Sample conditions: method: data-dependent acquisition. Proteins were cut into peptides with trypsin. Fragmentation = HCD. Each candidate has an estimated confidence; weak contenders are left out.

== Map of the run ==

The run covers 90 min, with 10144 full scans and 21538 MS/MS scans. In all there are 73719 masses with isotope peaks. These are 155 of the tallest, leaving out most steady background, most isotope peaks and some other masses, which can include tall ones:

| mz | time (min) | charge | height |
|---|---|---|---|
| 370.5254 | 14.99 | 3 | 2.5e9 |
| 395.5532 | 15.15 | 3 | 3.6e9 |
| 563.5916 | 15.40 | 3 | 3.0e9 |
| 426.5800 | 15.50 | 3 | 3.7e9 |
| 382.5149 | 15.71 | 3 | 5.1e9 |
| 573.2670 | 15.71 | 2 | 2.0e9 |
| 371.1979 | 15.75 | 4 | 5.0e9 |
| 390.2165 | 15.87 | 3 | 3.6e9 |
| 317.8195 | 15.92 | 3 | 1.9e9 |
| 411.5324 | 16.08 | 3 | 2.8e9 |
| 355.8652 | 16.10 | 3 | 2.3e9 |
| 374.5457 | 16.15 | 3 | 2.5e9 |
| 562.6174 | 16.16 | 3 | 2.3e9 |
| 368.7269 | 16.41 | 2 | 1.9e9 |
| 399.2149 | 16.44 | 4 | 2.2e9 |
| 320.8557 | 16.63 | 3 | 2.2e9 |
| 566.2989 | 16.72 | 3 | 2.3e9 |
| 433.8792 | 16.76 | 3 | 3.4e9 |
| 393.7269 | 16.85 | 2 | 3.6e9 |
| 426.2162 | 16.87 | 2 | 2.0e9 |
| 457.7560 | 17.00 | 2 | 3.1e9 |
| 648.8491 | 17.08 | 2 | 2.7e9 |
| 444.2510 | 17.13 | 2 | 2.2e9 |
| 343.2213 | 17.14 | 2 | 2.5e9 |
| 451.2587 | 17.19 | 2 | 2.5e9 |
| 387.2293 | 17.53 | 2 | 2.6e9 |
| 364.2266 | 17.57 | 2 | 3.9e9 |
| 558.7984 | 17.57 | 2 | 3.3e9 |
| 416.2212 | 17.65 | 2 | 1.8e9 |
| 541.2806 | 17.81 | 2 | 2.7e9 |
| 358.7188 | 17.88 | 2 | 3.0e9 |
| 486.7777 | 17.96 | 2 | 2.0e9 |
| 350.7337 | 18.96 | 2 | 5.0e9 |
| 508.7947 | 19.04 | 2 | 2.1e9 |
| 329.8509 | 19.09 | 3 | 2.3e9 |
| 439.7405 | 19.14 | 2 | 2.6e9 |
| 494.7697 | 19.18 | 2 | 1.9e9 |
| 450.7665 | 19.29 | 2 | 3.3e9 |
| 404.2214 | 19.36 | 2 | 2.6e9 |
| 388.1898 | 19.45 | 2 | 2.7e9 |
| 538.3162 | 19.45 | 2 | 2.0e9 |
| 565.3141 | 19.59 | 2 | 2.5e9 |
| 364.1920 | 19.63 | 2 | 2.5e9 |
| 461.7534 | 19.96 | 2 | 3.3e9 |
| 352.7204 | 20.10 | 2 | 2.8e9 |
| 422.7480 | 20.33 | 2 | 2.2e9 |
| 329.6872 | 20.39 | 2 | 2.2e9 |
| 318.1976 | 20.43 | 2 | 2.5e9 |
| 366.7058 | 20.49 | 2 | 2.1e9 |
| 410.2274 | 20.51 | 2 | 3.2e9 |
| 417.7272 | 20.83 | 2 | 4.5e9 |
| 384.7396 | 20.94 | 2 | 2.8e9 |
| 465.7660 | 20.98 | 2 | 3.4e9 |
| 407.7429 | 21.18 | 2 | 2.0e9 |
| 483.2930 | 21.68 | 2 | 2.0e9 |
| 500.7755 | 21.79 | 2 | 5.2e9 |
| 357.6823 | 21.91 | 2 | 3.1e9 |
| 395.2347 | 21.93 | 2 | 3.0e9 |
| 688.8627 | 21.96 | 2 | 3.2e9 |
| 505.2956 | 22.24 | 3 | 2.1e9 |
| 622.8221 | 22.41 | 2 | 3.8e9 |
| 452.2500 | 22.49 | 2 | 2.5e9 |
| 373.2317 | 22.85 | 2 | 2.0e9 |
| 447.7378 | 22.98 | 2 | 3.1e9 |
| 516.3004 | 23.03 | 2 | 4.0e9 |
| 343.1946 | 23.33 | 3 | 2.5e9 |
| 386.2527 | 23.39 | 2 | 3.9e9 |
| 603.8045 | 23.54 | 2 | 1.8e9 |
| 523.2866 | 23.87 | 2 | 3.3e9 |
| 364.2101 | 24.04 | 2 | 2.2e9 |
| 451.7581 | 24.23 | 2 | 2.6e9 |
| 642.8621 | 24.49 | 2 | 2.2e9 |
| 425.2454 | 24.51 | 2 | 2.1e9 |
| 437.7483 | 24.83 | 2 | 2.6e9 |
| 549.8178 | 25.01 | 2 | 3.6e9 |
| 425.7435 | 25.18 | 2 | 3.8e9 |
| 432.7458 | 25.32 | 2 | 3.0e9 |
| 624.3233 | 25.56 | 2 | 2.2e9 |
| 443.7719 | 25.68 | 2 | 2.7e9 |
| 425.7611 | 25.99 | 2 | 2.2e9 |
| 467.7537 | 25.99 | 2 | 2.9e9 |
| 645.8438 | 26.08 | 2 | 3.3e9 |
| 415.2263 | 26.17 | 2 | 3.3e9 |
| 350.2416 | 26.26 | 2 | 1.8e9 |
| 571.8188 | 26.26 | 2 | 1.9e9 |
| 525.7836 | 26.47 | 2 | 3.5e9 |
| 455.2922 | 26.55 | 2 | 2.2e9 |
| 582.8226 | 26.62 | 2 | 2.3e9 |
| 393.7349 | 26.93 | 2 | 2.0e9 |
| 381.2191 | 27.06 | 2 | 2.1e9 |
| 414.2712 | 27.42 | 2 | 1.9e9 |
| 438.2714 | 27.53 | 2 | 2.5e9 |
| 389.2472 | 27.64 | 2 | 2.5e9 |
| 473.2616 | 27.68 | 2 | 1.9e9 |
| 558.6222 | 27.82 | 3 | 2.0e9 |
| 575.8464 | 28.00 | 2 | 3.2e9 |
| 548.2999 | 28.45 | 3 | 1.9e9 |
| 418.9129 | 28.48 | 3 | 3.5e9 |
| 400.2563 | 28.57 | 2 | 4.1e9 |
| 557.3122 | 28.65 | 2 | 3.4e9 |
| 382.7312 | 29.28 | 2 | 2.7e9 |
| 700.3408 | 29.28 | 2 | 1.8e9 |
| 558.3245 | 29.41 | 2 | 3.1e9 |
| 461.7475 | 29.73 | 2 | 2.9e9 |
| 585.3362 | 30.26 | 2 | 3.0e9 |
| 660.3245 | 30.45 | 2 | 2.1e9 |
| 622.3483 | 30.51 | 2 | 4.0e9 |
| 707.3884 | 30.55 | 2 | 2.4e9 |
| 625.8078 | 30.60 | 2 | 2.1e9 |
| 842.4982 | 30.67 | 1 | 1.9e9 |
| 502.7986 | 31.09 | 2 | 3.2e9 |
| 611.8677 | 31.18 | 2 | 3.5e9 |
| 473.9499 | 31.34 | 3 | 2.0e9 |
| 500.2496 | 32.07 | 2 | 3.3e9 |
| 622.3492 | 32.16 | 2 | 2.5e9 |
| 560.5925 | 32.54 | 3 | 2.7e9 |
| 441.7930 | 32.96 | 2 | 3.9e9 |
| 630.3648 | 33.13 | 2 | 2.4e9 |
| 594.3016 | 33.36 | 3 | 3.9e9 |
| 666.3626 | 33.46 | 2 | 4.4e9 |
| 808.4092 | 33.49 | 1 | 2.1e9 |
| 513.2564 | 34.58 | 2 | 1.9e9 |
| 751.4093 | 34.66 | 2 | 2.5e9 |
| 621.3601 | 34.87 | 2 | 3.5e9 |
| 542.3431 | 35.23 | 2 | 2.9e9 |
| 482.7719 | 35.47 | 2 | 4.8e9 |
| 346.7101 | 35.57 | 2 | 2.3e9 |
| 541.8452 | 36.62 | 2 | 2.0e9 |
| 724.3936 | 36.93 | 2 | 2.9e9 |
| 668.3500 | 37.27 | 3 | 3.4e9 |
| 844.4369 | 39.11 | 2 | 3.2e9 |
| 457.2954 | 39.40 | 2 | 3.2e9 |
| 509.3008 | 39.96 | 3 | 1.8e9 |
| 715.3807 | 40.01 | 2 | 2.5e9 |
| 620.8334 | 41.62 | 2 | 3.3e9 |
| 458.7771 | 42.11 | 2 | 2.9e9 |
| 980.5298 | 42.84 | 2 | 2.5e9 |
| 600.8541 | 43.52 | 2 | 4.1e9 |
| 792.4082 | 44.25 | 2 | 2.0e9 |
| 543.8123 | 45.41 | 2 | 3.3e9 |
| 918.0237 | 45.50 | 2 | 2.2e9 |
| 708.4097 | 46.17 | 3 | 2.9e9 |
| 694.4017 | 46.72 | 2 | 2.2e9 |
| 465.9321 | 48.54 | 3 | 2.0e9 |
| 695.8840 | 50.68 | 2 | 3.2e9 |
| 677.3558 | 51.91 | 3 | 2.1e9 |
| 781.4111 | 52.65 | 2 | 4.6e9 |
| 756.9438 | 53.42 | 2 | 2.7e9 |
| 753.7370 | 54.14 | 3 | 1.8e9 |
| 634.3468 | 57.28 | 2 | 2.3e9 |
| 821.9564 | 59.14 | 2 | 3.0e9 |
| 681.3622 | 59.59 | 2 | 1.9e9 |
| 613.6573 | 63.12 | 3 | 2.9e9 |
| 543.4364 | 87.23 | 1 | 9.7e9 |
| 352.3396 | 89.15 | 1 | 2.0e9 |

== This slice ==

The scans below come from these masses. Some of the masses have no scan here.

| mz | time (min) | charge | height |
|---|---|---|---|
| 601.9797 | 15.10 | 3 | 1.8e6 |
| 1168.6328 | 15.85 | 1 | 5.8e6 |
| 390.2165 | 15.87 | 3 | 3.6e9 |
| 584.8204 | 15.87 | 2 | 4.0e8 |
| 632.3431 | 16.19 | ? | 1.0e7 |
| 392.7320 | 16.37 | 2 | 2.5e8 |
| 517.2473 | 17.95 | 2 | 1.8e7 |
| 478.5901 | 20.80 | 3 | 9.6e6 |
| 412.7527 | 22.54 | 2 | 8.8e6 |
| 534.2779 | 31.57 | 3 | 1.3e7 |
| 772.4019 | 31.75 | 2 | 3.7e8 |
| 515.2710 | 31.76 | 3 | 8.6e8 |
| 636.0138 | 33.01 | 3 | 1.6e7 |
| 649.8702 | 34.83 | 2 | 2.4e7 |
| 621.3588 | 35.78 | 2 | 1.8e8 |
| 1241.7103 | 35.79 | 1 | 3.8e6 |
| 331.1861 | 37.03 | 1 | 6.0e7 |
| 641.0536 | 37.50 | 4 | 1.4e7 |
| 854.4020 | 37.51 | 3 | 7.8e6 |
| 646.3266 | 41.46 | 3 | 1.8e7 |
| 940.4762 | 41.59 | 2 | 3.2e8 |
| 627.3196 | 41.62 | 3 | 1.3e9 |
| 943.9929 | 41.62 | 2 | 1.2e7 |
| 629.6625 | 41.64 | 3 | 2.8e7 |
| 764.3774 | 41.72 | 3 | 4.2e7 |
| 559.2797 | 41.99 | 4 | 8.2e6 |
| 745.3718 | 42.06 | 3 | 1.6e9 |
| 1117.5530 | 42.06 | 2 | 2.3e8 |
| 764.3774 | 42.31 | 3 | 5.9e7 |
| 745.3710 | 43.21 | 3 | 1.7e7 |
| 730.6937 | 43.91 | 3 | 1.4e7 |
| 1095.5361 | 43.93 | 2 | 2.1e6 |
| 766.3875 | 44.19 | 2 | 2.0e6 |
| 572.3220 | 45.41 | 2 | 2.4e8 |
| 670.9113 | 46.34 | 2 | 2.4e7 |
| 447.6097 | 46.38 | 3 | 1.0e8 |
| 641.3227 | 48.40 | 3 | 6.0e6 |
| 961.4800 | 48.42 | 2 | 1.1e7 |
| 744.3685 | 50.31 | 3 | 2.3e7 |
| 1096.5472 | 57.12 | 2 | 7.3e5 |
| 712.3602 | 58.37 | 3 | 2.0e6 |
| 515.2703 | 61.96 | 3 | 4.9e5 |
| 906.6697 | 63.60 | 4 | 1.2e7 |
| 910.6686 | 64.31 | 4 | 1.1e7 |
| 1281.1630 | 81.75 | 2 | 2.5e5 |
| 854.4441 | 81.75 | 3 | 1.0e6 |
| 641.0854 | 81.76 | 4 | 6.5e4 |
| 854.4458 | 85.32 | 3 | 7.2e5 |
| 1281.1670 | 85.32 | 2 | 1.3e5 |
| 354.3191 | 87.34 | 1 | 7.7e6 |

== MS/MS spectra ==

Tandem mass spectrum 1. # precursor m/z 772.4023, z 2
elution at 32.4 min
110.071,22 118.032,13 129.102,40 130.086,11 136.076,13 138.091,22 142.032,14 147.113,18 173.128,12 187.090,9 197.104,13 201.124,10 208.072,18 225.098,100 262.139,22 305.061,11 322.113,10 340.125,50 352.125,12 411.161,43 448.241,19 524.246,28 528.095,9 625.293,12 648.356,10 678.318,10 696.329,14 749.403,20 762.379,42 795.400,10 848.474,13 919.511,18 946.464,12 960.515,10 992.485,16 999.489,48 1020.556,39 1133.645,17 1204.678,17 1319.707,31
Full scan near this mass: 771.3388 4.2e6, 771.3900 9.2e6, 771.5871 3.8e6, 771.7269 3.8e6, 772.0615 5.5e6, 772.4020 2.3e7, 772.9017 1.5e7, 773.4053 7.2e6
Candidate peptides:
  SHDALTAVTSLSVDK - 99%
Annotation: 225.098 -> b2, 340.125 -> b3, 411.161 -> b4, 129.102 -> y1-H2O, 1020.556 -> y10, 1319.707 -> y13, 524.246 -> b5, 262.139 -> y2, 110.071 -> immonium H, 749.403 -> y7, 448.241 -> y4, 147.113 -> y1, 919.511 -> y9, 1204.678 -> y12, 1133.645 -> y11, 696.329 -> b7, 197.104 -> a2, 848.474 -> y8, 625.293 -> b6, 173.128 -> int(VT-CO), 130.086 -> y1-NH3, 648.356 -> y6, 678.318 -> b7-H2O, 201.124 -> int(VT), 795.400 -> b8, 322.113 -> b3-H2O

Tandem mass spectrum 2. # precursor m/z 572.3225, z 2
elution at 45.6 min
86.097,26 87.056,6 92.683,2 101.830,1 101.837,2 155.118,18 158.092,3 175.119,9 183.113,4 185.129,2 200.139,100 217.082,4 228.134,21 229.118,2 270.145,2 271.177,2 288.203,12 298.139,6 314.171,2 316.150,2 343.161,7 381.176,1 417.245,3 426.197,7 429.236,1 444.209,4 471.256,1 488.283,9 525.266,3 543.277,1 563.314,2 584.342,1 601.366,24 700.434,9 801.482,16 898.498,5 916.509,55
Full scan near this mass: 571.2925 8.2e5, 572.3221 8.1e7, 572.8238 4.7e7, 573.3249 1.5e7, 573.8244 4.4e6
Candidate peptides:
  (cam)-GIDTVLAELR - 70%
  anything else - 30%
Annotation: 200.139 -> a2, 916.509 -> y8, 86.097 -> immonium L/I, 601.366 -> y5, 228.134 -> b2, 801.482 -> y7, 288.203 -> y2, 700.434 -> y6, 488.283 -> y4, 175.119 -> y1, 343.161 -> b3, 426.197 -> b4-H2O, 298.139 -> int(DTV-H2O), 87.056 -> a1, 898.498 -> y8-H2O, 444.209 -> b4, 217.082 -> int(DT), 525.266 -> b5-H2O, 417.245 -> y3, 158.092 -> y1-NH3, 271.177 -> y2-NH3, 563.314 -> precursor-H2O(2+), 316.150 -> int(DTV), 314.171 -> int(LAE), 229.118 -> int(ID), 185.129 -> int(LA), 471.256 -> y4-NH3, 543.277 -> b5, 584.342 -> y5-NH3, 429.236 -> int(IDTV)

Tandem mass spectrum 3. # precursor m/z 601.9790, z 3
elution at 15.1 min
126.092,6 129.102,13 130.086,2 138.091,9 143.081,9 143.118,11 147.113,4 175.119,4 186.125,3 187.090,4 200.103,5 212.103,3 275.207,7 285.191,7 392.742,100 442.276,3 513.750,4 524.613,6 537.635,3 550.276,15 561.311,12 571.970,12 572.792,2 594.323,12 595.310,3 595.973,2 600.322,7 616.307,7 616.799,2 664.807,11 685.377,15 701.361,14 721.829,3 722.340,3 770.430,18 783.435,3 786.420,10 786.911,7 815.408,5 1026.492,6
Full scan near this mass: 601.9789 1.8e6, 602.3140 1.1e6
Candidate peptides:
  (cam)-LAFNPTFEGEVIPGQK - 35%
  anything else - 65%
Annotation: 770.430 -> y7, 701.361 -> b6, 129.102 -> y1-H2O, 143.118 -> a1, 138.091 -> y2(2+), 600.322 -> b5, 147.113 -> y1, 130.086 -> y1-NH3, 595.973 -> precursor-H2O(3+)

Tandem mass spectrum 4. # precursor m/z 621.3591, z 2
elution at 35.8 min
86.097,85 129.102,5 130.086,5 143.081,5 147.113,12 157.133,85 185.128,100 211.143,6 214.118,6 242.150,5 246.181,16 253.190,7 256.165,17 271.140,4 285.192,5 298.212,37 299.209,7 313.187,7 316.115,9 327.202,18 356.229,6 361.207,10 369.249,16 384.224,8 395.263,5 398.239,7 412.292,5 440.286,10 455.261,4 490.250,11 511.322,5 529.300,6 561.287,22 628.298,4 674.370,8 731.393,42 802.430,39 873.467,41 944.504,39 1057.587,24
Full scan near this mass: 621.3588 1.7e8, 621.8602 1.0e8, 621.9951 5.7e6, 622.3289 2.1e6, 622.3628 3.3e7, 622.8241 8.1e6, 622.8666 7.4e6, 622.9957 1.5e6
Candidate peptides:
  AILAAAGIAEDVK - 99%
Annotation: 185.128 -> b2, 157.133 -> a2, 86.097 -> immonium L/I, 731.393 -> y7, 873.467 -> y9, 944.504 -> y10, 802.430 -> y8, 298.212 -> b3, 1057.587 -> y11, 561.287 -> y5, 327.202 -> int(LAAA), 256.165 -> int(LAA), 246.181 -> y2, 369.249 -> b4, 147.113 -> y1, 490.250 -> y4, 361.207 -> y3, 440.286 -> b5, 316.115 -> int(AED), 674.370 -> y6, 313.187 -> int(AAGI), 214.118 -> int(AAA), 529.300 -> y11(2+), 129.102 -> y1-H2O, 130.086 -> y1-NH3, 143.081 -> int(AA), 242.150 -> int(AGI), 511.322 -> b6, 412.292 -> a5, 271.140 -> int(AAAG)

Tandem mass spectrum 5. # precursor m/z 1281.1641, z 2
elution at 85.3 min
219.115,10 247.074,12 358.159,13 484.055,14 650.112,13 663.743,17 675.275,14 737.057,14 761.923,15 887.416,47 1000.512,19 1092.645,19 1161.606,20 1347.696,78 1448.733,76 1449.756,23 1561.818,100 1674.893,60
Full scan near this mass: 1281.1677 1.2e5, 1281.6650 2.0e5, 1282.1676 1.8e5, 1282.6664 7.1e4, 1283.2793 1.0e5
Candidate peptides:
  DMALEDVLIITGELDENLFLAAR - 90%
Annotation: 1561.818 -> y14, 1347.696 -> y12, 1448.733 -> y13, 1674.893 -> y15, 887.416 -> b8, 1161.606 -> y10, 1000.512 -> b9, 675.275 -> b6, 358.159 -> int(LED), 247.074 -> b2

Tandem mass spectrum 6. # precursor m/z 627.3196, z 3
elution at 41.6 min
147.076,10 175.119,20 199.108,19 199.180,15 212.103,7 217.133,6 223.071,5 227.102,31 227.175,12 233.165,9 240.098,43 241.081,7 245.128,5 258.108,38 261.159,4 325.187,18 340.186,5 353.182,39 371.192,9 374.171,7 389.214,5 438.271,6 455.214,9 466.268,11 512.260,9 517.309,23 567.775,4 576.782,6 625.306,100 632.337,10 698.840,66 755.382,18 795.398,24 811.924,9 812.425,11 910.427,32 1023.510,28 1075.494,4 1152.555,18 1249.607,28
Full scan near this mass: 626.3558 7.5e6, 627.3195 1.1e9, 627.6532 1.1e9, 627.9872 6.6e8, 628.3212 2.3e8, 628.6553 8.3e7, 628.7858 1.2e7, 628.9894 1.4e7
Candidate peptides:
  EQIIFPEIDYDKVDR - 99%
Annotation: 625.306 -> y10(2+), 698.840 -> y11(2+), 240.098 -> b2-H2O, 353.182 -> b3-H2O, 258.108 -> b2, 910.427 -> y7, 227.102 -> int(PE), 1249.607 -> y10, 1023.510 -> y8, 795.398 -> y6, 517.309 -> y4, 175.119 -> y1, 199.108 -> int(PE-CO), 1152.555 -> y9, 755.382 -> y12(2+), 199.180 -> int(II-CO), 227.175 -> int(II), 812.425 -> y13(2+) iso1, 466.268 -> b4-H2O, 632.337 -> y5, 512.260 -> y8(2+), 455.214 -> int(PEID), 371.192 -> b3, 233.165 -> int(IF-CO), 811.924 -> y13(2+), 241.081 -> b2-NH3, 374.171 -> int(FPE), 576.782 -> y9(2+), 217.133 -> int(FP-CO), 245.128 -> int(FP), 389.214 -> y3, 340.186 -> int(PEI), 567.775 -> y9-H2O(2+), 261.159 -> int(IF)

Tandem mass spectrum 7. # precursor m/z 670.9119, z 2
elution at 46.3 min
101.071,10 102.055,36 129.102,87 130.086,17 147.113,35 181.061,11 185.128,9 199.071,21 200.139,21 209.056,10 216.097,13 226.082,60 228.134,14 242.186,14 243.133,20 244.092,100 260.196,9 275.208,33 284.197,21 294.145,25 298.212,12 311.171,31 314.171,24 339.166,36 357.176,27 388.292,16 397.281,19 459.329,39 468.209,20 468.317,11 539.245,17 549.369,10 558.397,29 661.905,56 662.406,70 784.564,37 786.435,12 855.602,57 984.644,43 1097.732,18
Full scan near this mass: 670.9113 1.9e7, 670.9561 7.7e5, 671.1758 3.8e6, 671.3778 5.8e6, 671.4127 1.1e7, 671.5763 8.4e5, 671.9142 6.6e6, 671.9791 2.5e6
Candidate peptides:
  ENLEALLVALKK - 99%
Annotation: 244.092 -> b2, 129.102 -> y1-H2O, 662.406 -> precursor-H2O(2+) iso1, 226.082 -> b2-H2O, 855.602 -> y8, 661.905 -> precursor-H2O(2+), 984.644 -> y9, 459.329 -> y4, 784.564 -> y7, 102.055 -> a1, 339.166 -> b3-H2O, 147.113 -> y1, 275.208 -> y2, 558.397 -> y5, 357.176 -> b3, 314.171 -> int(LEA), 284.197 -> int(LVA), 200.139 -> int(NL-CO), 468.209 -> b4-H2O, 243.133 -> int(LE), 397.281 -> int(ALLV), 1097.732 -> y10, 130.086 -> y1-NH3, 539.245 -> b5-H2O, 388.292 -> y3, 242.186 -> int(LK), 228.134 -> int(NL), 216.097 -> a2, 298.212 -> int(ALL), 549.369 -> y10(2+), 185.128 -> int(AL)

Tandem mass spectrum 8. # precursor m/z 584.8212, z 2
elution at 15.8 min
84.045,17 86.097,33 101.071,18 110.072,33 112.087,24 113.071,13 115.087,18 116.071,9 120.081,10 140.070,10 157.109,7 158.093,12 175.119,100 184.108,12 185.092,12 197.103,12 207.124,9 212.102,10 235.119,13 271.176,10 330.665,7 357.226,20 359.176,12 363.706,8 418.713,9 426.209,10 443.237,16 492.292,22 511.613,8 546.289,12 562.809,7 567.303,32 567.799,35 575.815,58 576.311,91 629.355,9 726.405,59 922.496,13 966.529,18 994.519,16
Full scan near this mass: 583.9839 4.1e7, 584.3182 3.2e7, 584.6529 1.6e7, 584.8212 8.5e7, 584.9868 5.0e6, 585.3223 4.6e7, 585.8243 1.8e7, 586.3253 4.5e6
Candidate peptides:
  QTGRPHGFLR - 90%
Annotation: 175.119 -> y1, 576.311 -> precursor-NH3(2+), 726.405 -> y6, 575.815 -> precursor-H2O(2+), 86.097 -> immonium L/I, 110.072 -> immonium H, 112.087 -> immonium R-NH3, 492.292 -> y4, 101.071 -> a1, 966.529 -> a9, 84.045 -> immonium Q-NH3, 443.237 -> b4, 994.519 -> b9, 922.496 -> y8-NH3, 235.119 -> int(PH), 359.176 -> b7-NH3(2+), 158.093 -> y1-NH3, 120.081 -> immonium F, 271.176 -> y2-NH3, 426.209 -> b4-NH3, 212.102 -> b2-H2O, 629.355 -> y5, 207.124 -> int(PH-CO), 363.706 -> y6(2+), 330.665 -> b6-NH3(2+), 157.109 -> y1-H2O

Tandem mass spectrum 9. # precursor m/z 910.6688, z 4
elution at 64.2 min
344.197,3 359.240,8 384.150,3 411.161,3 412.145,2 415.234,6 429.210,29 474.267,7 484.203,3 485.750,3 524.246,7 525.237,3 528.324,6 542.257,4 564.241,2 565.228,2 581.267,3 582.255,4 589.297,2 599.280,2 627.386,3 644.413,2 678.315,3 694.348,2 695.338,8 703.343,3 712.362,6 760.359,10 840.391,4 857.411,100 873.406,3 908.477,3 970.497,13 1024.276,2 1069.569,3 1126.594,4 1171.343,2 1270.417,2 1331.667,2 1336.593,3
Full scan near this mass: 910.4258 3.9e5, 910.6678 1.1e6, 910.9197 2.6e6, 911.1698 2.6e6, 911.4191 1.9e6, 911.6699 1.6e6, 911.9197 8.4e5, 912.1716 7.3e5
Candidate peptides: no confident match

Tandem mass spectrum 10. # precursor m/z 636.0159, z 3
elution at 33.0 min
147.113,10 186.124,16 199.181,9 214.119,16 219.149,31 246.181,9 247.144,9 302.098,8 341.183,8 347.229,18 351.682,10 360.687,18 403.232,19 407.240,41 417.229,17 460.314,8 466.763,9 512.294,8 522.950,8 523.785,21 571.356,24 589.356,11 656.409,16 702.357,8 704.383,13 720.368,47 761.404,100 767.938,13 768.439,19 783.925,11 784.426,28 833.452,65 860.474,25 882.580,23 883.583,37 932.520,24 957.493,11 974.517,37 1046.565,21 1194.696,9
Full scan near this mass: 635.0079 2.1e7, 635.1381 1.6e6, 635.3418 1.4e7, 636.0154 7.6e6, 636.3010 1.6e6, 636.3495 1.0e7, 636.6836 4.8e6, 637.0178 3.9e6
Candidate peptides:
  VK(ac)HPSEIVNVGDEITVK - 65%
  (ac)-VKHPSEIVNVGDEITVK - 25%
Annotation for the leading candidate: 761.404 -> y7, 833.452 -> b7, 720.368 -> b6, 407.240 -> b3, 974.517 -> y9, 860.474 -> y8, 932.520 -> b8, 1046.565 -> b9, 523.785 -> b9(2+), 360.687 -> b6(2+), 347.229 -> y3, 417.229 -> b7(2+), 186.124 -> int(VN-CO), 214.119 -> int(VN), 704.383 -> y6, 589.356 -> y5, 957.493 -> y9-NH3, 147.113 -> y1, 351.682 -> b6-H2O(2+), 466.763 -> b8(2+), 246.181 -> y2, 702.357 -> b6-H2O, 302.098 -> int(GDE), 460.314 -> y4

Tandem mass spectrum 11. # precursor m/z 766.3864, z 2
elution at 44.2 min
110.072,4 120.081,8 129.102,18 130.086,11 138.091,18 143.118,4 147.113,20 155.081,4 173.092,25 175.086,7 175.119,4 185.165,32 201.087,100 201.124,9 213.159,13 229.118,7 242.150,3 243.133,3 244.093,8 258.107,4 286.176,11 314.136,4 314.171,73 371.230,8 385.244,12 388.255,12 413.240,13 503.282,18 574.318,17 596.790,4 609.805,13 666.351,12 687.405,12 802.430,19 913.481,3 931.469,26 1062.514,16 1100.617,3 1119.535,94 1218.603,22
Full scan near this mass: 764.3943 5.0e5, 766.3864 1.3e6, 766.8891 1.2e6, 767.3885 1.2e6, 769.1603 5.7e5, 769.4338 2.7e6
Candidate peptides:
  AELVGMEDLADQIK - 99%
Annotation: 201.087 -> b2, 1119.535 -> y10, 314.171 -> b3, 185.165 -> int(LV-CO), 931.469 -> y8, 173.092 -> a2, 1218.603 -> y11, 147.113 -> y1, 802.430 -> y7, 129.102 -> y1-H2O, 503.282 -> y4, 574.318 -> y5, 1062.514 -> y9, 213.159 -> int(LV), 609.805 -> y11(2+), 413.240 -> b4, 687.405 -> y6, 666.351 -> y12(2+), 388.255 -> y3, 385.244 -> a4, 130.086 -> y1-NH3, 286.176 -> a3, 201.124 -> int(DL-CO), 244.093 -> int(DQ), 371.230 -> y3-NH3, 229.118 -> int(DL), 242.150 -> int(QI), 243.133 -> int(EL)

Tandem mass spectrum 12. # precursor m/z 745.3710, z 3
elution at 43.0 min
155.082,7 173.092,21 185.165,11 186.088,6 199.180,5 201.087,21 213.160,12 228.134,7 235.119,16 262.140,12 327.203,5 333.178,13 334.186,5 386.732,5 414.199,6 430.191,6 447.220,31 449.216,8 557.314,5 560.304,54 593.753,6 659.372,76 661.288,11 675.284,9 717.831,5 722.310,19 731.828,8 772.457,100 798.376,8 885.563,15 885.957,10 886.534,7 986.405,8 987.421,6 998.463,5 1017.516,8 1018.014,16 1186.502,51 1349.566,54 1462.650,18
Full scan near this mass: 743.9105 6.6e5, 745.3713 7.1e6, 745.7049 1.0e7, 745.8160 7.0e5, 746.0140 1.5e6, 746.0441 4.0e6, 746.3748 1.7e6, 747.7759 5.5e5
Candidate peptides:
  AEYTPHVDTGDYIIVLNADK - 99%
Annotation: 772.457 -> y7, 659.372 -> y6, 1349.566 -> b12, 560.304 -> y5, 1186.502 -> b11, 447.220 -> y4, 173.092 -> a2, 201.087 -> b2, 1462.650 -> b13, 1018.014 -> y18(2+) iso1, 235.119 -> int(PH), 333.178 -> y3, 213.160 -> int(IV), 262.140 -> y2, 185.165 -> int(IV-CO), 675.284 -> b12(2+), 1017.516 -> y18(2+), 798.376 -> b7, 731.828 -> b13(2+), 449.216 -> int(PHVD), 228.134 -> int(LN), 430.191 -> y4-NH3, 414.199 -> int(LNAD), 186.088 -> int(NA), 593.753 -> b11(2+), 334.186 -> int(PHV), 327.203 -> int(VLN), 386.732 -> y7(2+)

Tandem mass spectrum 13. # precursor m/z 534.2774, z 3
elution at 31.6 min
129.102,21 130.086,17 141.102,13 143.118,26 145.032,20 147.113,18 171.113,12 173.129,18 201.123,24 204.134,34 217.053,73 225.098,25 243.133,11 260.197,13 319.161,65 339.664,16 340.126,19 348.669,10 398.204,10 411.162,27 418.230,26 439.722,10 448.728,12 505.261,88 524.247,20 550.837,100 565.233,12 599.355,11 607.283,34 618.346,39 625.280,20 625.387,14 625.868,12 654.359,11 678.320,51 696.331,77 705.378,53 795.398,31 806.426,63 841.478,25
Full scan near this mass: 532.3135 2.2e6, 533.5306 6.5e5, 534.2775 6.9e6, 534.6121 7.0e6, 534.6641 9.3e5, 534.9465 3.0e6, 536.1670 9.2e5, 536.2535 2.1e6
Relative to scan 1, the neutral mass is about 57.02 Da heavier. Recurring here: that scan's b2, b3, b4, b5, b7, b8 and y1. Shifted by that mass: scan 1's y2 to 319.161, y4 to 505.261, y6 to 705.378, y7 to 806.426.
Candidate peptides:
  SHDALTAVTSLSVD(cam)K - 75%
  anything else - 25%
Annotation: 505.261 -> y4, 696.331 -> b7, 319.161 -> y2, 806.426 -> y7, 705.378 -> y6, 678.320 -> b7-H2O, 618.346 -> y5, 607.283 -> b6-H2O, 795.398 -> b8, 411.162 -> b4, 143.118 -> int(AV-CO), 418.230 -> y3, 225.098 -> b2, 201.123 -> int(VT), 129.102 -> y1-H2O, 524.247 -> b5, 340.126 -> b3, 173.129 -> int(VT-CO), 147.113 -> y1, 130.086 -> y1-NH3, 339.664 -> b7-H2O(2+), 448.728 -> b9(2+), 171.113 -> int(AV), 348.669 -> b7(2+), 398.204 -> b8(2+), 439.722 -> b9-H2O(2+)

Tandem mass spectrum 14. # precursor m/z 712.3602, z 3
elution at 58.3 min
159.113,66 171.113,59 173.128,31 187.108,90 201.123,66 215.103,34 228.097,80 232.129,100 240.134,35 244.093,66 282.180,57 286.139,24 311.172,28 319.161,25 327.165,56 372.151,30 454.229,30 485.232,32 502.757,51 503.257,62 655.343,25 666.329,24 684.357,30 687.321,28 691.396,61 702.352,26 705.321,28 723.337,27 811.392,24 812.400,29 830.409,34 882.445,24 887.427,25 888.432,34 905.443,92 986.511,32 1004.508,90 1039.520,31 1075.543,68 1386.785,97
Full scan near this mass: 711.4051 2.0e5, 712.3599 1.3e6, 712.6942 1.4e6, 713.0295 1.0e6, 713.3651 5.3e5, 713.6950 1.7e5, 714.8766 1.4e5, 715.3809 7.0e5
Candidate peptides:
  VSISTTMGAGVAVDQAGLSASVN - 90%
Annotation: 232.129 -> y2, 905.443 -> b10, 1004.508 -> b11, 187.108 -> b2, 1075.543 -> b12, 159.113 -> a2, 282.180 -> b3-H2O, 215.103 -> y2-NH3, 830.409 -> b9-H2O, 372.151 -> int(DQAG), 702.352 -> b7-H2O, 887.427 -> b10-H2O, 319.161 -> y3, 286.139 -> int(AVD)

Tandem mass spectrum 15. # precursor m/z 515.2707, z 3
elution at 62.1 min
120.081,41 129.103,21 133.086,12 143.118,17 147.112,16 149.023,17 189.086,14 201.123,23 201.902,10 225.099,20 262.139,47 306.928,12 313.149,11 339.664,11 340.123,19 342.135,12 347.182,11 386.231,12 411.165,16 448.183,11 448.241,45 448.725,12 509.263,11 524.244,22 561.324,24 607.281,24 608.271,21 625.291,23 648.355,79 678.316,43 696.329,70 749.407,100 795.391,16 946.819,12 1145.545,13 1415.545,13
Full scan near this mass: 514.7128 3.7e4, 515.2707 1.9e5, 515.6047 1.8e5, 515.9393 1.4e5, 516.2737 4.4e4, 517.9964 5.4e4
Same neutral mass as scan 1, in a different charge state, but 30 min later. Shared peaks include scan 1's b6, b7, b8, y1, y2, y4, y6 and y7.
Candidate peptides:
  SHDALTAVTSLSVDK - 99%
Annotation: 749.407 -> y7, 648.355 -> y6, 696.329 -> b7, 262.139 -> y2, 448.241 -> y4, 678.316 -> b7-H2O, 607.281 -> b6-H2O, 561.324 -> y5, 201.123 -> int(VT), 625.291 -> b6, 524.244 -> b5, 129.103 -> y1-H2O, 225.099 -> b2, 340.123 -> b3, 411.165 -> b4, 795.391 -> b8, 147.112 -> y1, 189.086 -> int(TS), 448.725 -> b9(2+), 509.263 -> precursor-H2O(3+), 339.664 -> b7-H2O(2+), 313.149 -> b6(2+)

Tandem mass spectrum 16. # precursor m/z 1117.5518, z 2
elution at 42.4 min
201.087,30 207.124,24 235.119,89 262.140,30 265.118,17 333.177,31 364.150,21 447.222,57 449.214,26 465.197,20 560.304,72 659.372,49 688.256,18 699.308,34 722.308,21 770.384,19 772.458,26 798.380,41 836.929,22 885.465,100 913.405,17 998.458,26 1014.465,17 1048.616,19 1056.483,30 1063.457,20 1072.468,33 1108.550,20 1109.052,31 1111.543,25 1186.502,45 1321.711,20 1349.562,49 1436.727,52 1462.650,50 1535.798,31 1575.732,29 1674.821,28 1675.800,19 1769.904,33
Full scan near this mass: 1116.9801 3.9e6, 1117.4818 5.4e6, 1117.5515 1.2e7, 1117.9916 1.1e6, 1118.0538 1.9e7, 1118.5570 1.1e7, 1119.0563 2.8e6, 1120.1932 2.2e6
The same neutral mass as scan 12, in a different charge state. Recurring here: scan 12's b12, b13, y2, y3, y4, y5, y6 and y7.
Candidate peptides:
  AEYTPHVDTGDYIIVLNADK - 99%
Annotation: 885.465 -> y16(2+), 235.119 -> int(PH), 560.304 -> y5, 447.222 -> y4, 1436.727 -> y13, 1462.650 -> b13, 1349.562 -> b12, 659.372 -> y6, 1186.502 -> b11, 798.380 -> b7, 699.308 -> b6, 1769.904 -> y16, 1109.052 -> precursor-H2O(2+) iso1, 1535.798 -> y14, 333.177 -> y3, 201.087 -> b2, 262.140 -> y2, 1575.732 -> b14, 772.458 -> y7, 449.214 -> int(PHVD), 207.124 -> int(PH-CO), 836.929 -> y15(2+), 364.150 -> b3, 1321.711 -> y12, 465.197 -> b4, 1108.550 -> precursor-H2O(2+), 770.384 -> a7, 913.405 -> b8, 265.118 -> int(YT)

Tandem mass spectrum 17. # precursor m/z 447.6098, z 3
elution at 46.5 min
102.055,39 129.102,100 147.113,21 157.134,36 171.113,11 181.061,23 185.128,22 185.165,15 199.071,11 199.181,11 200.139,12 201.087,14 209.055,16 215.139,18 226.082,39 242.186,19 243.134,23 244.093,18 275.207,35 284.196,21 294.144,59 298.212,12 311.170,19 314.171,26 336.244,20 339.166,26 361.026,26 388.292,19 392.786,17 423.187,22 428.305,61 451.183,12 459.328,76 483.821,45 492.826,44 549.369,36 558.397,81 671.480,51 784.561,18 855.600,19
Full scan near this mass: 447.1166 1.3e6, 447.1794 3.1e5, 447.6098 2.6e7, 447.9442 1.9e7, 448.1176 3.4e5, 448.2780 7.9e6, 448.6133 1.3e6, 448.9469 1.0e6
The same neutral mass as scan 7, at another charge and at about the same time. The peaks in common include scan 7's y1, y2, y3, y4, y5, y7, y8 and y10(2+).
Candidate peptides:
  ENLEALLVALKK - 99%
Annotation: 129.102 -> y1-H2O, 558.397 -> y5, 459.328 -> y4, 428.305 -> y8(2+), 671.480 -> y6, 483.821 -> y9-H2O(2+), 492.826 -> y9(2+), 226.082 -> b2-H2O, 102.055 -> a1, 549.369 -> y10(2+), 157.134 -> int(AL-CO), 275.207 -> y2, 339.166 -> b3-H2O, 314.171 -> int(LEA), 243.134 -> int(LE), 185.128 -> int(AL), 284.196 -> int(LVA), 147.113 -> y1, 336.244 -> y6(2+), 388.292 -> y3, 242.186 -> int(LK), 855.600 -> y8, 244.093 -> b2, 215.139 -> int(LE-CO), 784.561 -> y7, 392.786 -> y7(2+), 201.087 -> int(EA), 298.212 -> int(ALL), 171.113 -> int(VA)

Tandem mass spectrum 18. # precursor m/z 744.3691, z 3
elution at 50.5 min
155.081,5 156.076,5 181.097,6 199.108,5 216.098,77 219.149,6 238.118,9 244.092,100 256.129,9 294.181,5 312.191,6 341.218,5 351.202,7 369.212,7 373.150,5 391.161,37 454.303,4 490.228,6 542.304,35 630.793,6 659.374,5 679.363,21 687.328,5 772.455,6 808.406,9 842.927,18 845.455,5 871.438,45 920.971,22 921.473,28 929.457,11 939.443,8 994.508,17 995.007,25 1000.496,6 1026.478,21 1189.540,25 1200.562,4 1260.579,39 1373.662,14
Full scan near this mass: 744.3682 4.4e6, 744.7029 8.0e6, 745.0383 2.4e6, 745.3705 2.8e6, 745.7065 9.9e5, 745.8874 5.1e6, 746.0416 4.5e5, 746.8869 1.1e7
Candidate peptides:
  (cam)-DAFVGPTLIAYSMEHPGAAAR - 40%
  D(cam)AFVGPTLIAYSMEHPGAAAR - 30%
  anything else - 30%
Annotation for the leading candidate: 244.092 -> b2, 216.098 -> a2, 871.438 -> y17(2+), 1260.579 -> y12, 391.161 -> b3, 542.304 -> y6, 921.473 -> y18(2+) iso1, 1189.540 -> y11, 995.007 -> y19(2+) iso1, 920.971 -> y18(2+), 1026.478 -> y10, 679.363 -> y7, 842.927 -> y16(2+), 994.508 -> y19(2+), 1373.662 -> y13, 256.129 -> int(GPT), 238.118 -> int(GPT-H2O), 808.406 -> y8, 939.443 -> y9, 369.212 -> int(GPTL), 312.191 -> int(PTL), 630.793 -> y12(2+), 490.228 -> b4, 181.097 -> int(PT-H2O), 294.181 -> int(PTL-H2O), 659.374 -> int(PTLIAY), 373.150 -> b3-H2O, 155.081 -> int(GP), 199.108 -> int(PT), 687.328 -> y13(2+)

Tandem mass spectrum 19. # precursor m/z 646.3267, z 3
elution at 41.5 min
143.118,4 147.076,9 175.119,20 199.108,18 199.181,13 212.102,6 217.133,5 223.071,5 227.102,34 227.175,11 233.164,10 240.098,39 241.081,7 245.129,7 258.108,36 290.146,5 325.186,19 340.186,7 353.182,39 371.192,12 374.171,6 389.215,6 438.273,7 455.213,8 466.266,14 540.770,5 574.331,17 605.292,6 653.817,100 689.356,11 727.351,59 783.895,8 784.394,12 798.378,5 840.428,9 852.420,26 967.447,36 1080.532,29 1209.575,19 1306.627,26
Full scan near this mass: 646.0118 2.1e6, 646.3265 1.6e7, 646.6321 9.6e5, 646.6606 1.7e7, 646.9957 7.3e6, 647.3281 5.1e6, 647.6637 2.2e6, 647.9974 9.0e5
Relative to scan 6, this peptide measures about 57.02 Da heavier. Recurring here: scan 6's b2, b3, y1 and y3. Moved by the same mass: scan 6's y4 to 574.331, y5 to 689.356, y6 to 852.420, y7 to 967.447, y8 to 1080.532.
Candidate peptides:
  EQIIFPEIDYDK(cam)VDR - 90%
Annotation: 653.817 -> y10(2+), 727.351 -> y11(2+), 353.182 -> b3-H2O, 240.098 -> b2-H2O, 258.108 -> b2, 967.447 -> y7, 227.102 -> int(PE), 1080.532 -> y8, 1306.627 -> y10, 852.420 -> y6, 175.119 -> y1, 1209.575 -> y9, 199.108 -> int(PE-CO), 574.331 -> y4, 466.266 -> b4-H2O, 199.181 -> int(II-CO), 784.394 -> y12(2+) iso1, 371.192 -> b3, 689.356 -> y5, 227.175 -> int(II), 840.428 -> y13(2+), 455.213 -> int(PEID), 783.895 -> y12(2+), 241.081 -> b2-NH3, 245.129 -> int(FP), 340.186 -> int(PEI), 374.171 -> int(FPE), 389.215 -> y3, 605.292 -> y9(2+), 217.133 -> int(FP-CO), 540.770 -> y8(2+), 290.146 -> y2

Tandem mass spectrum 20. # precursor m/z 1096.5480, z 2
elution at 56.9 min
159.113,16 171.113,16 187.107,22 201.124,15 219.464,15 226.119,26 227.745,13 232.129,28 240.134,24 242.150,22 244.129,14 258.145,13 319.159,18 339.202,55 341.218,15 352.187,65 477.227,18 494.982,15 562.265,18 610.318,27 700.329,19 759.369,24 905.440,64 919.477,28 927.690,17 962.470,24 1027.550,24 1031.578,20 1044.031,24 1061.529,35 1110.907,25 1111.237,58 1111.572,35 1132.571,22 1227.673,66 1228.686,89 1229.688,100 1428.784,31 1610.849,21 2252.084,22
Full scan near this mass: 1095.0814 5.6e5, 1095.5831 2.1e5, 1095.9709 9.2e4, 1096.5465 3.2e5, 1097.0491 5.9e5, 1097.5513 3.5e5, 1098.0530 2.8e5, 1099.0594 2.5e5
Candidate peptides:
  (cam)-VSISTTMGAGVAVDQAGLSASVN - 40%
  anything else - 60%
Annotation: 905.440 -> b9, 339.202 -> b3-H2O, 1061.529 -> b11, 232.129 -> y2, 226.119 -> b2-H2O, 962.470 -> b10, 759.369 -> b7-H2O, 240.134 -> int(GLS-H2O), 1132.571 -> b12, 242.150 -> int(AGL), 319.159 -> y3, 477.227 -> y5, 244.129 -> b2, 258.145 -> int(GLS)

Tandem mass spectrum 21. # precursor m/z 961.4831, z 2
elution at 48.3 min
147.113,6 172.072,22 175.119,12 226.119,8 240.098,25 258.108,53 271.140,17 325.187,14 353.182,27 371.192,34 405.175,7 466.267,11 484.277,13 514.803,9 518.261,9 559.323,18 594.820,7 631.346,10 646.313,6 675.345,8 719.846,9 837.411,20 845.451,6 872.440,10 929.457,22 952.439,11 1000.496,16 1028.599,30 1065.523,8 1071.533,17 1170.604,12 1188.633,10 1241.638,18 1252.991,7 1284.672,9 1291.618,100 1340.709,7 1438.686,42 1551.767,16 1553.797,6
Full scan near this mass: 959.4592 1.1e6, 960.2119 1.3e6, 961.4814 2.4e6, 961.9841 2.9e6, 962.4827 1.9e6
Relative to scan 19, this peptide measures about 15.01 Da lighter. Recurring here: that scan's b2, b3 and y1. Shifted by that mass: scan 19's y4 to 559.323, y6 to 837.411, y7 to 952.439, y8 to 1065.523, y10 to 1291.618.
Candidate peptides:
  EQIIFPEIDYDK(ac)VDR - 85%
  anything else - 15%
Annotation: 1291.618 -> y10, 258.108 -> b2, 1438.686 -> y11, 371.192 -> b3, 353.182 -> b3-H2O, 240.098 -> b2-H2O, 837.411 -> y6, 559.323 -> y4, 1551.767 -> y12, 484.277 -> b4, 175.119 -> y1, 466.267 -> b4-H2O, 952.439 -> y7, 631.346 -> b5, 719.846 -> y11(2+), 1065.523 -> y8, 646.313 -> y10(2+)

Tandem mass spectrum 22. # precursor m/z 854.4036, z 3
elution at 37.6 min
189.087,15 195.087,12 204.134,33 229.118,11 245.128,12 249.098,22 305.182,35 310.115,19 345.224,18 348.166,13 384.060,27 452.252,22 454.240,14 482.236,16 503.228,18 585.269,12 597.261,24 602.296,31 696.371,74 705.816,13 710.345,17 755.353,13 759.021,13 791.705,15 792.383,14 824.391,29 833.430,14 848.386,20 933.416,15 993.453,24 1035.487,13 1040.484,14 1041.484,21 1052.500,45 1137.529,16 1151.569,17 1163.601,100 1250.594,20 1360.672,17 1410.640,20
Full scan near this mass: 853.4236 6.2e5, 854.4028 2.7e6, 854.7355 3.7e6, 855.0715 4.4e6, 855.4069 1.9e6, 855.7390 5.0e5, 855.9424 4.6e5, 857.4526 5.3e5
Candidate peptides:
  STVGHDLNLDVC(cam)SK(ac)C(cam)HPFFTGK - 90%
Annotation: 696.371 -> y6, 1052.500 -> b10, 305.182 -> y3, 204.134 -> y2, 824.391 -> b8, 597.261 -> b6, 993.453 -> y8, 452.252 -> y4, 1250.594 -> y10, 1410.640 -> y11, 310.115 -> int(GHD), 1151.569 -> b11, 710.345 -> b7, 482.236 -> b5, 1137.529 -> y19(2+), 189.087 -> b2, 791.705 -> y20(3+), 933.416 -> b16(2+), 454.240 -> a5, 833.430 -> y7, 1040.484 -> y17(2+), 755.353 -> y12(2+), 705.816 -> y11(2+), 245.128 -> int(PF), 195.087 -> int(GH), 229.118 -> int(DL)

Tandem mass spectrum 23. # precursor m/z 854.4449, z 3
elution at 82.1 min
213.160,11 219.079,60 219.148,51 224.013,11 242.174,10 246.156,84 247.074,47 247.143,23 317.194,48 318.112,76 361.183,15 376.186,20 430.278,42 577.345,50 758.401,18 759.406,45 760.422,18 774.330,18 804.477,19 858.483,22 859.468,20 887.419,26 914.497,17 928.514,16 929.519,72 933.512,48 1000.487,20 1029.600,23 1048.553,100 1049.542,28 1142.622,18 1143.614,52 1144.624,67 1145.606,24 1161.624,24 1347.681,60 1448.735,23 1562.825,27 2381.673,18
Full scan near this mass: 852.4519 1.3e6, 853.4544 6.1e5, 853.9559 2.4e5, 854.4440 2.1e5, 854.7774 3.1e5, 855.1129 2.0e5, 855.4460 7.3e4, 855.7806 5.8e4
The same neutral mass as scan 5, in a different charge state, but 3 min earlier. Recurring here: scan 5's b2, b8, y10, y12 and y13.
Candidate peptides:
  DMALEDVLIITGELDENLFLAAR - 99%
Annotation: 1048.553 -> y9, 246.156 -> y2, 318.112 -> b3, 1144.624 -> y10-H2O iso1, 1347.681 -> y12, 219.079 -> a2, 1143.614 -> y10-H2O, 577.345 -> y5, 317.194 -> y3, 933.512 -> y8, 247.074 -> b2, 430.278 -> y4, 887.419 -> b8, 1161.624 -> y10, 1448.735 -> y13, 1000.487 -> b9, 804.477 -> y7, 774.330 -> b7, 213.160 -> int(VL)

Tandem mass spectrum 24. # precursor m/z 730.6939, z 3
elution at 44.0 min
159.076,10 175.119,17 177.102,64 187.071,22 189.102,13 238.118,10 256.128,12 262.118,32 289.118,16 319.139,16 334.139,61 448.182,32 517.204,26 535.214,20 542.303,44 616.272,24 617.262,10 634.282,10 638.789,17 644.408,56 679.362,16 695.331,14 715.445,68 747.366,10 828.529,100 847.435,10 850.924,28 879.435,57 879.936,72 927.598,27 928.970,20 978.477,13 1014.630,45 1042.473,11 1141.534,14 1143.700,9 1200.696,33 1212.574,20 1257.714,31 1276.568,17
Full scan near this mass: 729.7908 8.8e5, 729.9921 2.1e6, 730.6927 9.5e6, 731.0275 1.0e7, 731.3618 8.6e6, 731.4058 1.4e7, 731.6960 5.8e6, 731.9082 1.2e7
Candidate peptides:
  DAFVGPTLIAYSM(ox)EHPGAAAR - 99%
Annotation: 879.936 -> y17(2+) iso1, 334.139 -> b3, 879.435 -> y17(2+), 542.303 -> y6, 850.924 -> y16(2+), 187.071 -> b2, 1212.574 -> y12-CH4SO, 928.970 -> y18(2+), 638.789 -> y12(2+), 1276.568 -> y12, 175.119 -> y1, 679.362 -> y7, 1141.534 -> y11-CH4SO, 695.331 -> y13(2+), 978.477 -> y10-CH4SO, 256.128 -> int(GPT), 1042.473 -> y10, 159.076 -> a2, 847.435 -> y17-CH4SO(2+), 238.118 -> int(GPT-H2O)

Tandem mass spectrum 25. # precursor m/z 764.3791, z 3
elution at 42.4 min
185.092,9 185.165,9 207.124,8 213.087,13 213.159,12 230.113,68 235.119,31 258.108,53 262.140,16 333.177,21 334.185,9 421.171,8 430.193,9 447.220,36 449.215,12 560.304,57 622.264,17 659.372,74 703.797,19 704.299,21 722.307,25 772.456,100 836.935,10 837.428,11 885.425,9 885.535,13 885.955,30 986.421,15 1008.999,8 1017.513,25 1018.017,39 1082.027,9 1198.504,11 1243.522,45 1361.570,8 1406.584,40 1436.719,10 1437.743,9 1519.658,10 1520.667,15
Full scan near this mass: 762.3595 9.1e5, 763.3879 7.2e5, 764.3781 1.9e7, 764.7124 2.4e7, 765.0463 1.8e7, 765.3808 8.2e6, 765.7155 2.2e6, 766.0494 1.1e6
Candidate peptides:
  (cam)-AEYTPHVDTGDYIIVLNADK - 45%
  AE(cam)YTPHVDTGDYIIVLNADK - 40%
  anything else - 15%
Annotation for the leading candidate: 772.456 -> y7, 659.372 -> y6, 230.113 -> a2, 560.304 -> y5, 258.108 -> b2, 1243.522 -> b11, 1406.584 -> b12, 1018.017 -> y18(2+) iso1, 447.220 -> y4, 235.119 -> int(PH), 1017.513 -> y18(2+), 704.299 -> b12(2+) iso1, 333.177 -> y3, 703.797 -> b12(2+), 622.264 -> b11(2+), 262.140 -> y2, 1520.667 -> b13 iso1, 885.535 -> y8, 449.215 -> int(PHVD), 213.159 -> int(IV), 1519.658 -> b13, 1436.719 -> y13, 836.935 -> y15(2+), 185.165 -> int(IV-CO), 334.185 -> int(PHV), 430.193 -> y4-NH3, 1082.027 -> y19(2+), 1008.999 -> y18-NH3(2+), 421.171 -> b3, 207.124 -> int(PH-CO)

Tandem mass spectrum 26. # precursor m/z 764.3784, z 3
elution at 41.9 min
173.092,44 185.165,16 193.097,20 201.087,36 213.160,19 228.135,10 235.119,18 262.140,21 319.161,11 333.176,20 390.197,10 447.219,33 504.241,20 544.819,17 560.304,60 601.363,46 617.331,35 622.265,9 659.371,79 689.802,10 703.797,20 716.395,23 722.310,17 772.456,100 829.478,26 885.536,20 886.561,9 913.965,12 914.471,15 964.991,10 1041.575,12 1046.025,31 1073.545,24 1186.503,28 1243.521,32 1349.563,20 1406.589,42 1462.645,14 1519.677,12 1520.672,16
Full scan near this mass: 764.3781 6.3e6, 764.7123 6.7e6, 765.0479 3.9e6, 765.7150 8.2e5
Candidate peptides:
  AEYTPH(cam)VDTGDYIIVLNADK - 40%
  AEYTPHVDTGD(cam)YIIVLNADK - 15%
  AEYTPHVD(cam)TGDYIIVLNADK - 15%
  anything else - 30%
Annotation for the leading candidate: 772.456 -> y7, 659.371 -> y6, 560.304 -> y5, 173.092 -> a2, 1406.589 -> b12, 201.087 -> b2, 447.219 -> y4, 1243.521 -> b11, 1046.025 -> y18(2+), 262.140 -> y2, 703.797 -> b12(2+), 333.176 -> y3, 885.536 -> y8, 213.160 -> int(IV), 185.165 -> int(IV-CO), 1520.672 -> b13 iso1, 914.471 -> y16(2+) iso1, 1519.677 -> b13, 913.965 -> y16(2+), 228.135 -> int(LN), 622.265 -> b11(2+)

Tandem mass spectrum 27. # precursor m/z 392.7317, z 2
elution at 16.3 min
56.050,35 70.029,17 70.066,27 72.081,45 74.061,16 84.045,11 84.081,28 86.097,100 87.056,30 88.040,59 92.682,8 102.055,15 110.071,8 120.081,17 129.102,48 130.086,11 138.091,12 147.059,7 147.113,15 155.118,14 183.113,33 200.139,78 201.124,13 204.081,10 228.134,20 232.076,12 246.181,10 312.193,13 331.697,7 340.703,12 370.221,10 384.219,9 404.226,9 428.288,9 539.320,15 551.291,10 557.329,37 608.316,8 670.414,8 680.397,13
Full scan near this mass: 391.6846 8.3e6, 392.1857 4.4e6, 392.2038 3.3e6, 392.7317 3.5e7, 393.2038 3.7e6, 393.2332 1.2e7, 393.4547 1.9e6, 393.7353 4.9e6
Candidate peptides:
  NLEALPK - 80%
  anything else - 20%
Annotation: 86.097 -> immonium L/I, 200.139 -> a2, 129.102 -> y1-H2O, 557.329 -> y5, 87.056 -> a1, 84.081 -> immonium K-NH3, 70.066 -> immonium P, 228.134 -> b2, 147.113 -> y1, 102.055 -> immonium E, 539.320 -> y5-H2O, 84.045 -> immonium E-H2O, 130.086 -> y1-NH3, 428.288 -> y4, 384.219 -> precursor-NH3(2+), 670.414 -> y6

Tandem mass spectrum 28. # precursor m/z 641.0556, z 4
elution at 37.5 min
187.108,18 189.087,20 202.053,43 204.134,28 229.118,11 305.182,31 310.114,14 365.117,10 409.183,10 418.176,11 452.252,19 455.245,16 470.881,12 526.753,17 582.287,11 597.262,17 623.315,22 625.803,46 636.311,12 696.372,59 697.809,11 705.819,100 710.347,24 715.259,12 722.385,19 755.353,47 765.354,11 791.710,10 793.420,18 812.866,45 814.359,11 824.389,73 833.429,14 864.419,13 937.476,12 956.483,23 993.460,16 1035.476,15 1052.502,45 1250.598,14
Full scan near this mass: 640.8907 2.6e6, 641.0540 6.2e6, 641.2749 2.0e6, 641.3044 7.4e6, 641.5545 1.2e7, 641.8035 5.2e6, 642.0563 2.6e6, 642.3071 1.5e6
Same neutral mass as scan 22, at another charge and at about the same time. The peaks in common include that scan's y4, y6, y7, y8, y10, y11(2+), y12(2+) and y20(3+).
Candidate peptides:
  STVGHDLNLDVC(cam)SK(ac)C(cam)HPFFTGK - 90%
Annotation: 705.819 -> y11(2+), 824.389 -> b8, 696.372 -> y6, 755.353 -> y12(2+), 625.803 -> y10(2+), 812.866 -> y13(2+), 1052.502 -> b10, 305.182 -> y3, 204.134 -> y2, 710.347 -> b7, 189.087 -> b2, 452.252 -> y4, 187.108 -> y2-NH3, 597.262 -> b6, 526.753 -> b10(2+), 993.460 -> y8, 1035.476 -> b10-NH3, 833.429 -> y7, 1250.598 -> y10, 310.114 -> int(GHD), 470.881 -> y11(3+), 937.476 -> b9, 582.287 -> y9(2+), 229.118 -> int(DL), 418.176 -> int(C(cam)SK(ac)), 791.710 -> y20(3+), 409.183 -> int(VGHD)

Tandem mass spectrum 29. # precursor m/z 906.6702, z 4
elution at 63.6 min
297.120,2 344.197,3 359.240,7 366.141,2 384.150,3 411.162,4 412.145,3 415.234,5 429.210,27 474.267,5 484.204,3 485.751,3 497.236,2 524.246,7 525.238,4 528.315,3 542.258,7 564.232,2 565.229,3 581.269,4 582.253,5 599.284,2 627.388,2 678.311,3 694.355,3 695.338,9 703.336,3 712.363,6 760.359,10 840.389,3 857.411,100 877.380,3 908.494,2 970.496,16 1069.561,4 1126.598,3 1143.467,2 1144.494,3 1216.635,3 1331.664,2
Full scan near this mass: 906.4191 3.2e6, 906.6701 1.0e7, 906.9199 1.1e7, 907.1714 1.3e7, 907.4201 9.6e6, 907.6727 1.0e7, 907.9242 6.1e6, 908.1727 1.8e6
Candidate peptides:
  AINENEC(cam)LTC(cam)DFEYYRTNRFGINELYYR - 35%
  anything else - 65%
Annotation: 857.411 -> y6, 429.210 -> y6(2+), 970.496 -> y7, 524.246 -> b5-H2O, 542.258 -> b5, 485.751 -> y7(2+), 840.389 -> y6-NH3

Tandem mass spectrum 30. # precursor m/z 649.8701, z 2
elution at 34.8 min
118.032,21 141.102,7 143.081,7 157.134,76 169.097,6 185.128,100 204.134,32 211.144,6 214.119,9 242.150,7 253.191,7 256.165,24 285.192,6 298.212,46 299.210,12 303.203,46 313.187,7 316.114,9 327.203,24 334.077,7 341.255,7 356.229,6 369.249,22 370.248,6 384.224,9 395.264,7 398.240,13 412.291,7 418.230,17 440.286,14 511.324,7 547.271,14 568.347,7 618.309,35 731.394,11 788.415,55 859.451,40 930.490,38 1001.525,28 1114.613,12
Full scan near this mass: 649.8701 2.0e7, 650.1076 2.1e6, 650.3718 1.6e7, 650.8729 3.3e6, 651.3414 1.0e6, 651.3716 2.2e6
Candidate peptides: not identified

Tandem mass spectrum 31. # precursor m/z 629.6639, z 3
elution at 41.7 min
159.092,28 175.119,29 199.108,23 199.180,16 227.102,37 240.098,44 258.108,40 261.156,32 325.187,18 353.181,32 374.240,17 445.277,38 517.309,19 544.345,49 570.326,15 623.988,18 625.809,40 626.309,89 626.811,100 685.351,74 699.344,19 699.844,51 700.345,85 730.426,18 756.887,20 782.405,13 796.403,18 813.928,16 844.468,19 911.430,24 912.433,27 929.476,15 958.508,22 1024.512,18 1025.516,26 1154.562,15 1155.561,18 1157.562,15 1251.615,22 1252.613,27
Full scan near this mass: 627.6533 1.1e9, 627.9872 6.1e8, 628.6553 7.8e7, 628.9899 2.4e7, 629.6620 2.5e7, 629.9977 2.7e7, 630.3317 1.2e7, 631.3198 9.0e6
Candidate peptides:
  KQLAEDPFNNWVALNK - 99%
Annotation: 685.351 -> b6, 544.345 -> y5, 445.277 -> y4, 261.156 -> y2, 159.092 -> immonium W, 1025.516 -> b9-H2O, 958.508 -> y8, 844.468 -> y7, 730.426 -> y6, 623.988 -> precursor-NH3(3+), 374.240 -> y3, 813.928 -> b14(2+), 929.476 -> b8, 1157.562 -> b10, 570.326 -> b5, 782.405 -> b7

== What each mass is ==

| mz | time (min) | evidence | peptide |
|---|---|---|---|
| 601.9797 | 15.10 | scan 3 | (cam)-LAFNPTFEGEVIPGQK (only a guess) |
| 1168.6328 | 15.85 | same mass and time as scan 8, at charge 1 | QTGRPHGFLR |
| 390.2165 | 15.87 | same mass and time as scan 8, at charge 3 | QTGRPHGFLR |
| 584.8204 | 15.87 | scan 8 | QTGRPHGFLR |
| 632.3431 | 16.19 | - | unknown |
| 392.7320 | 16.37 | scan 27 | NLEALPK (uncertain) |
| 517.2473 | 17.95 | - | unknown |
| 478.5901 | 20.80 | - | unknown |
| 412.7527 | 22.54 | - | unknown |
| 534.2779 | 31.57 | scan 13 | SHDALTAVTSLSVD(cam)K (uncertain) |
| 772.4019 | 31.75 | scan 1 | SHDALTAVTSLSVDK |
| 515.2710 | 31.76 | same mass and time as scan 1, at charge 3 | SHDALTAVTSLSVDK |
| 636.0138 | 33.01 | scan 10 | VK(ac)HPSEIVNVGDEITVK (site uncertain) |
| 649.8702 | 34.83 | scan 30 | unknown |
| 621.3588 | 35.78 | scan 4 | AILAAAGIAEDVK |
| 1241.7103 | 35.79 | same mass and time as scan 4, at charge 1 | AILAAAGIAEDVK |
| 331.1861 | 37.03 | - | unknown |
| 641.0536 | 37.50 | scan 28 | STVGHDLNLDVC(cam)SK(ac)C(cam)HPFFTGK |
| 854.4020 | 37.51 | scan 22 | STVGHDLNLDVC(cam)SK(ac)C(cam)HPFFTGK |
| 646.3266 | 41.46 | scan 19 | EQIIFPEIDYDK(cam)VDR |
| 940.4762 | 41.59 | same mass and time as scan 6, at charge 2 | EQIIFPEIDYDKVDR |
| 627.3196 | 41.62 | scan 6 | EQIIFPEIDYDKVDR |
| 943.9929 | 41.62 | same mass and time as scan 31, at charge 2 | KQLAEDPFNNWVALNK |
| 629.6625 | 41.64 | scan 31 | KQLAEDPFNNWVALNK |
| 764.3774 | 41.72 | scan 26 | AEYTPH(cam)VDTGDYIIVLNADK (only a guess) |
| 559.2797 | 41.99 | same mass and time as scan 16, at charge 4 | AEYTPHVDTGDYIIVLNADK |
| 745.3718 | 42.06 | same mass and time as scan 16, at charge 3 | AEYTPHVDTGDYIIVLNADK |
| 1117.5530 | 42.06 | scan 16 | AEYTPHVDTGDYIIVLNADK |
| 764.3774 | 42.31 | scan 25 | (cam)-AEYTPHVDTGDYIIVLNADK (site uncertain) |
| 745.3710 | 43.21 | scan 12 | AEYTPHVDTGDYIIVLNADK |
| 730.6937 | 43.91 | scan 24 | DAFVGPTLIAYSM(ox)EHPGAAAR |
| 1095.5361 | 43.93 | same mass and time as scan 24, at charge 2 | DAFVGPTLIAYSM(ox)EHPGAAAR |
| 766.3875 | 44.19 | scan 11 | AELVGMEDLADQIK |
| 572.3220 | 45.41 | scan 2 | (cam)-GIDTVLAELR (uncertain) |
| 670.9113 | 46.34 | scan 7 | ENLEALLVALKK |
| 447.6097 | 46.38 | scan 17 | ENLEALLVALKK |
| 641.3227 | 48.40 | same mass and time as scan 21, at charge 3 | EQIIFPEIDYDK(ac)VDR |
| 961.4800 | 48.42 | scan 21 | EQIIFPEIDYDK(ac)VDR |
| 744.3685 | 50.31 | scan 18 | (cam)-DAFVGPTLIAYSMEHPGAAAR (only a guess) |
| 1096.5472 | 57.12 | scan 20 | (cam)-VSISTTMGAGVAVDQAGLSASVN (only a guess) |
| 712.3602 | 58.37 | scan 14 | VSISTTMGAGVAVDQAGLSASVN |
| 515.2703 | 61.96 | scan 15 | SHDALTAVTSLSVDK |
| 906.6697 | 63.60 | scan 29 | AINENEC(cam)LTC(cam)DFEYYRTNRFGINELYYR (only a guess) |
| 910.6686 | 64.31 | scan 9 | unknown |
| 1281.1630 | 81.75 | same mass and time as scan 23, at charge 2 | DMALEDVLIITGELDENLFLAAR |
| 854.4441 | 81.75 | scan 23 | DMALEDVLIITGELDENLFLAAR |
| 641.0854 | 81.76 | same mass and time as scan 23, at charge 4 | DMALEDVLIITGELDENLFLAAR |
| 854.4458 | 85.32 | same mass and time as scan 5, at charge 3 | DMALEDVLIITGELDENLFLAAR |
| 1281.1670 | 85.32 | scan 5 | DMALEDVLIITGELDENLFLAAR |
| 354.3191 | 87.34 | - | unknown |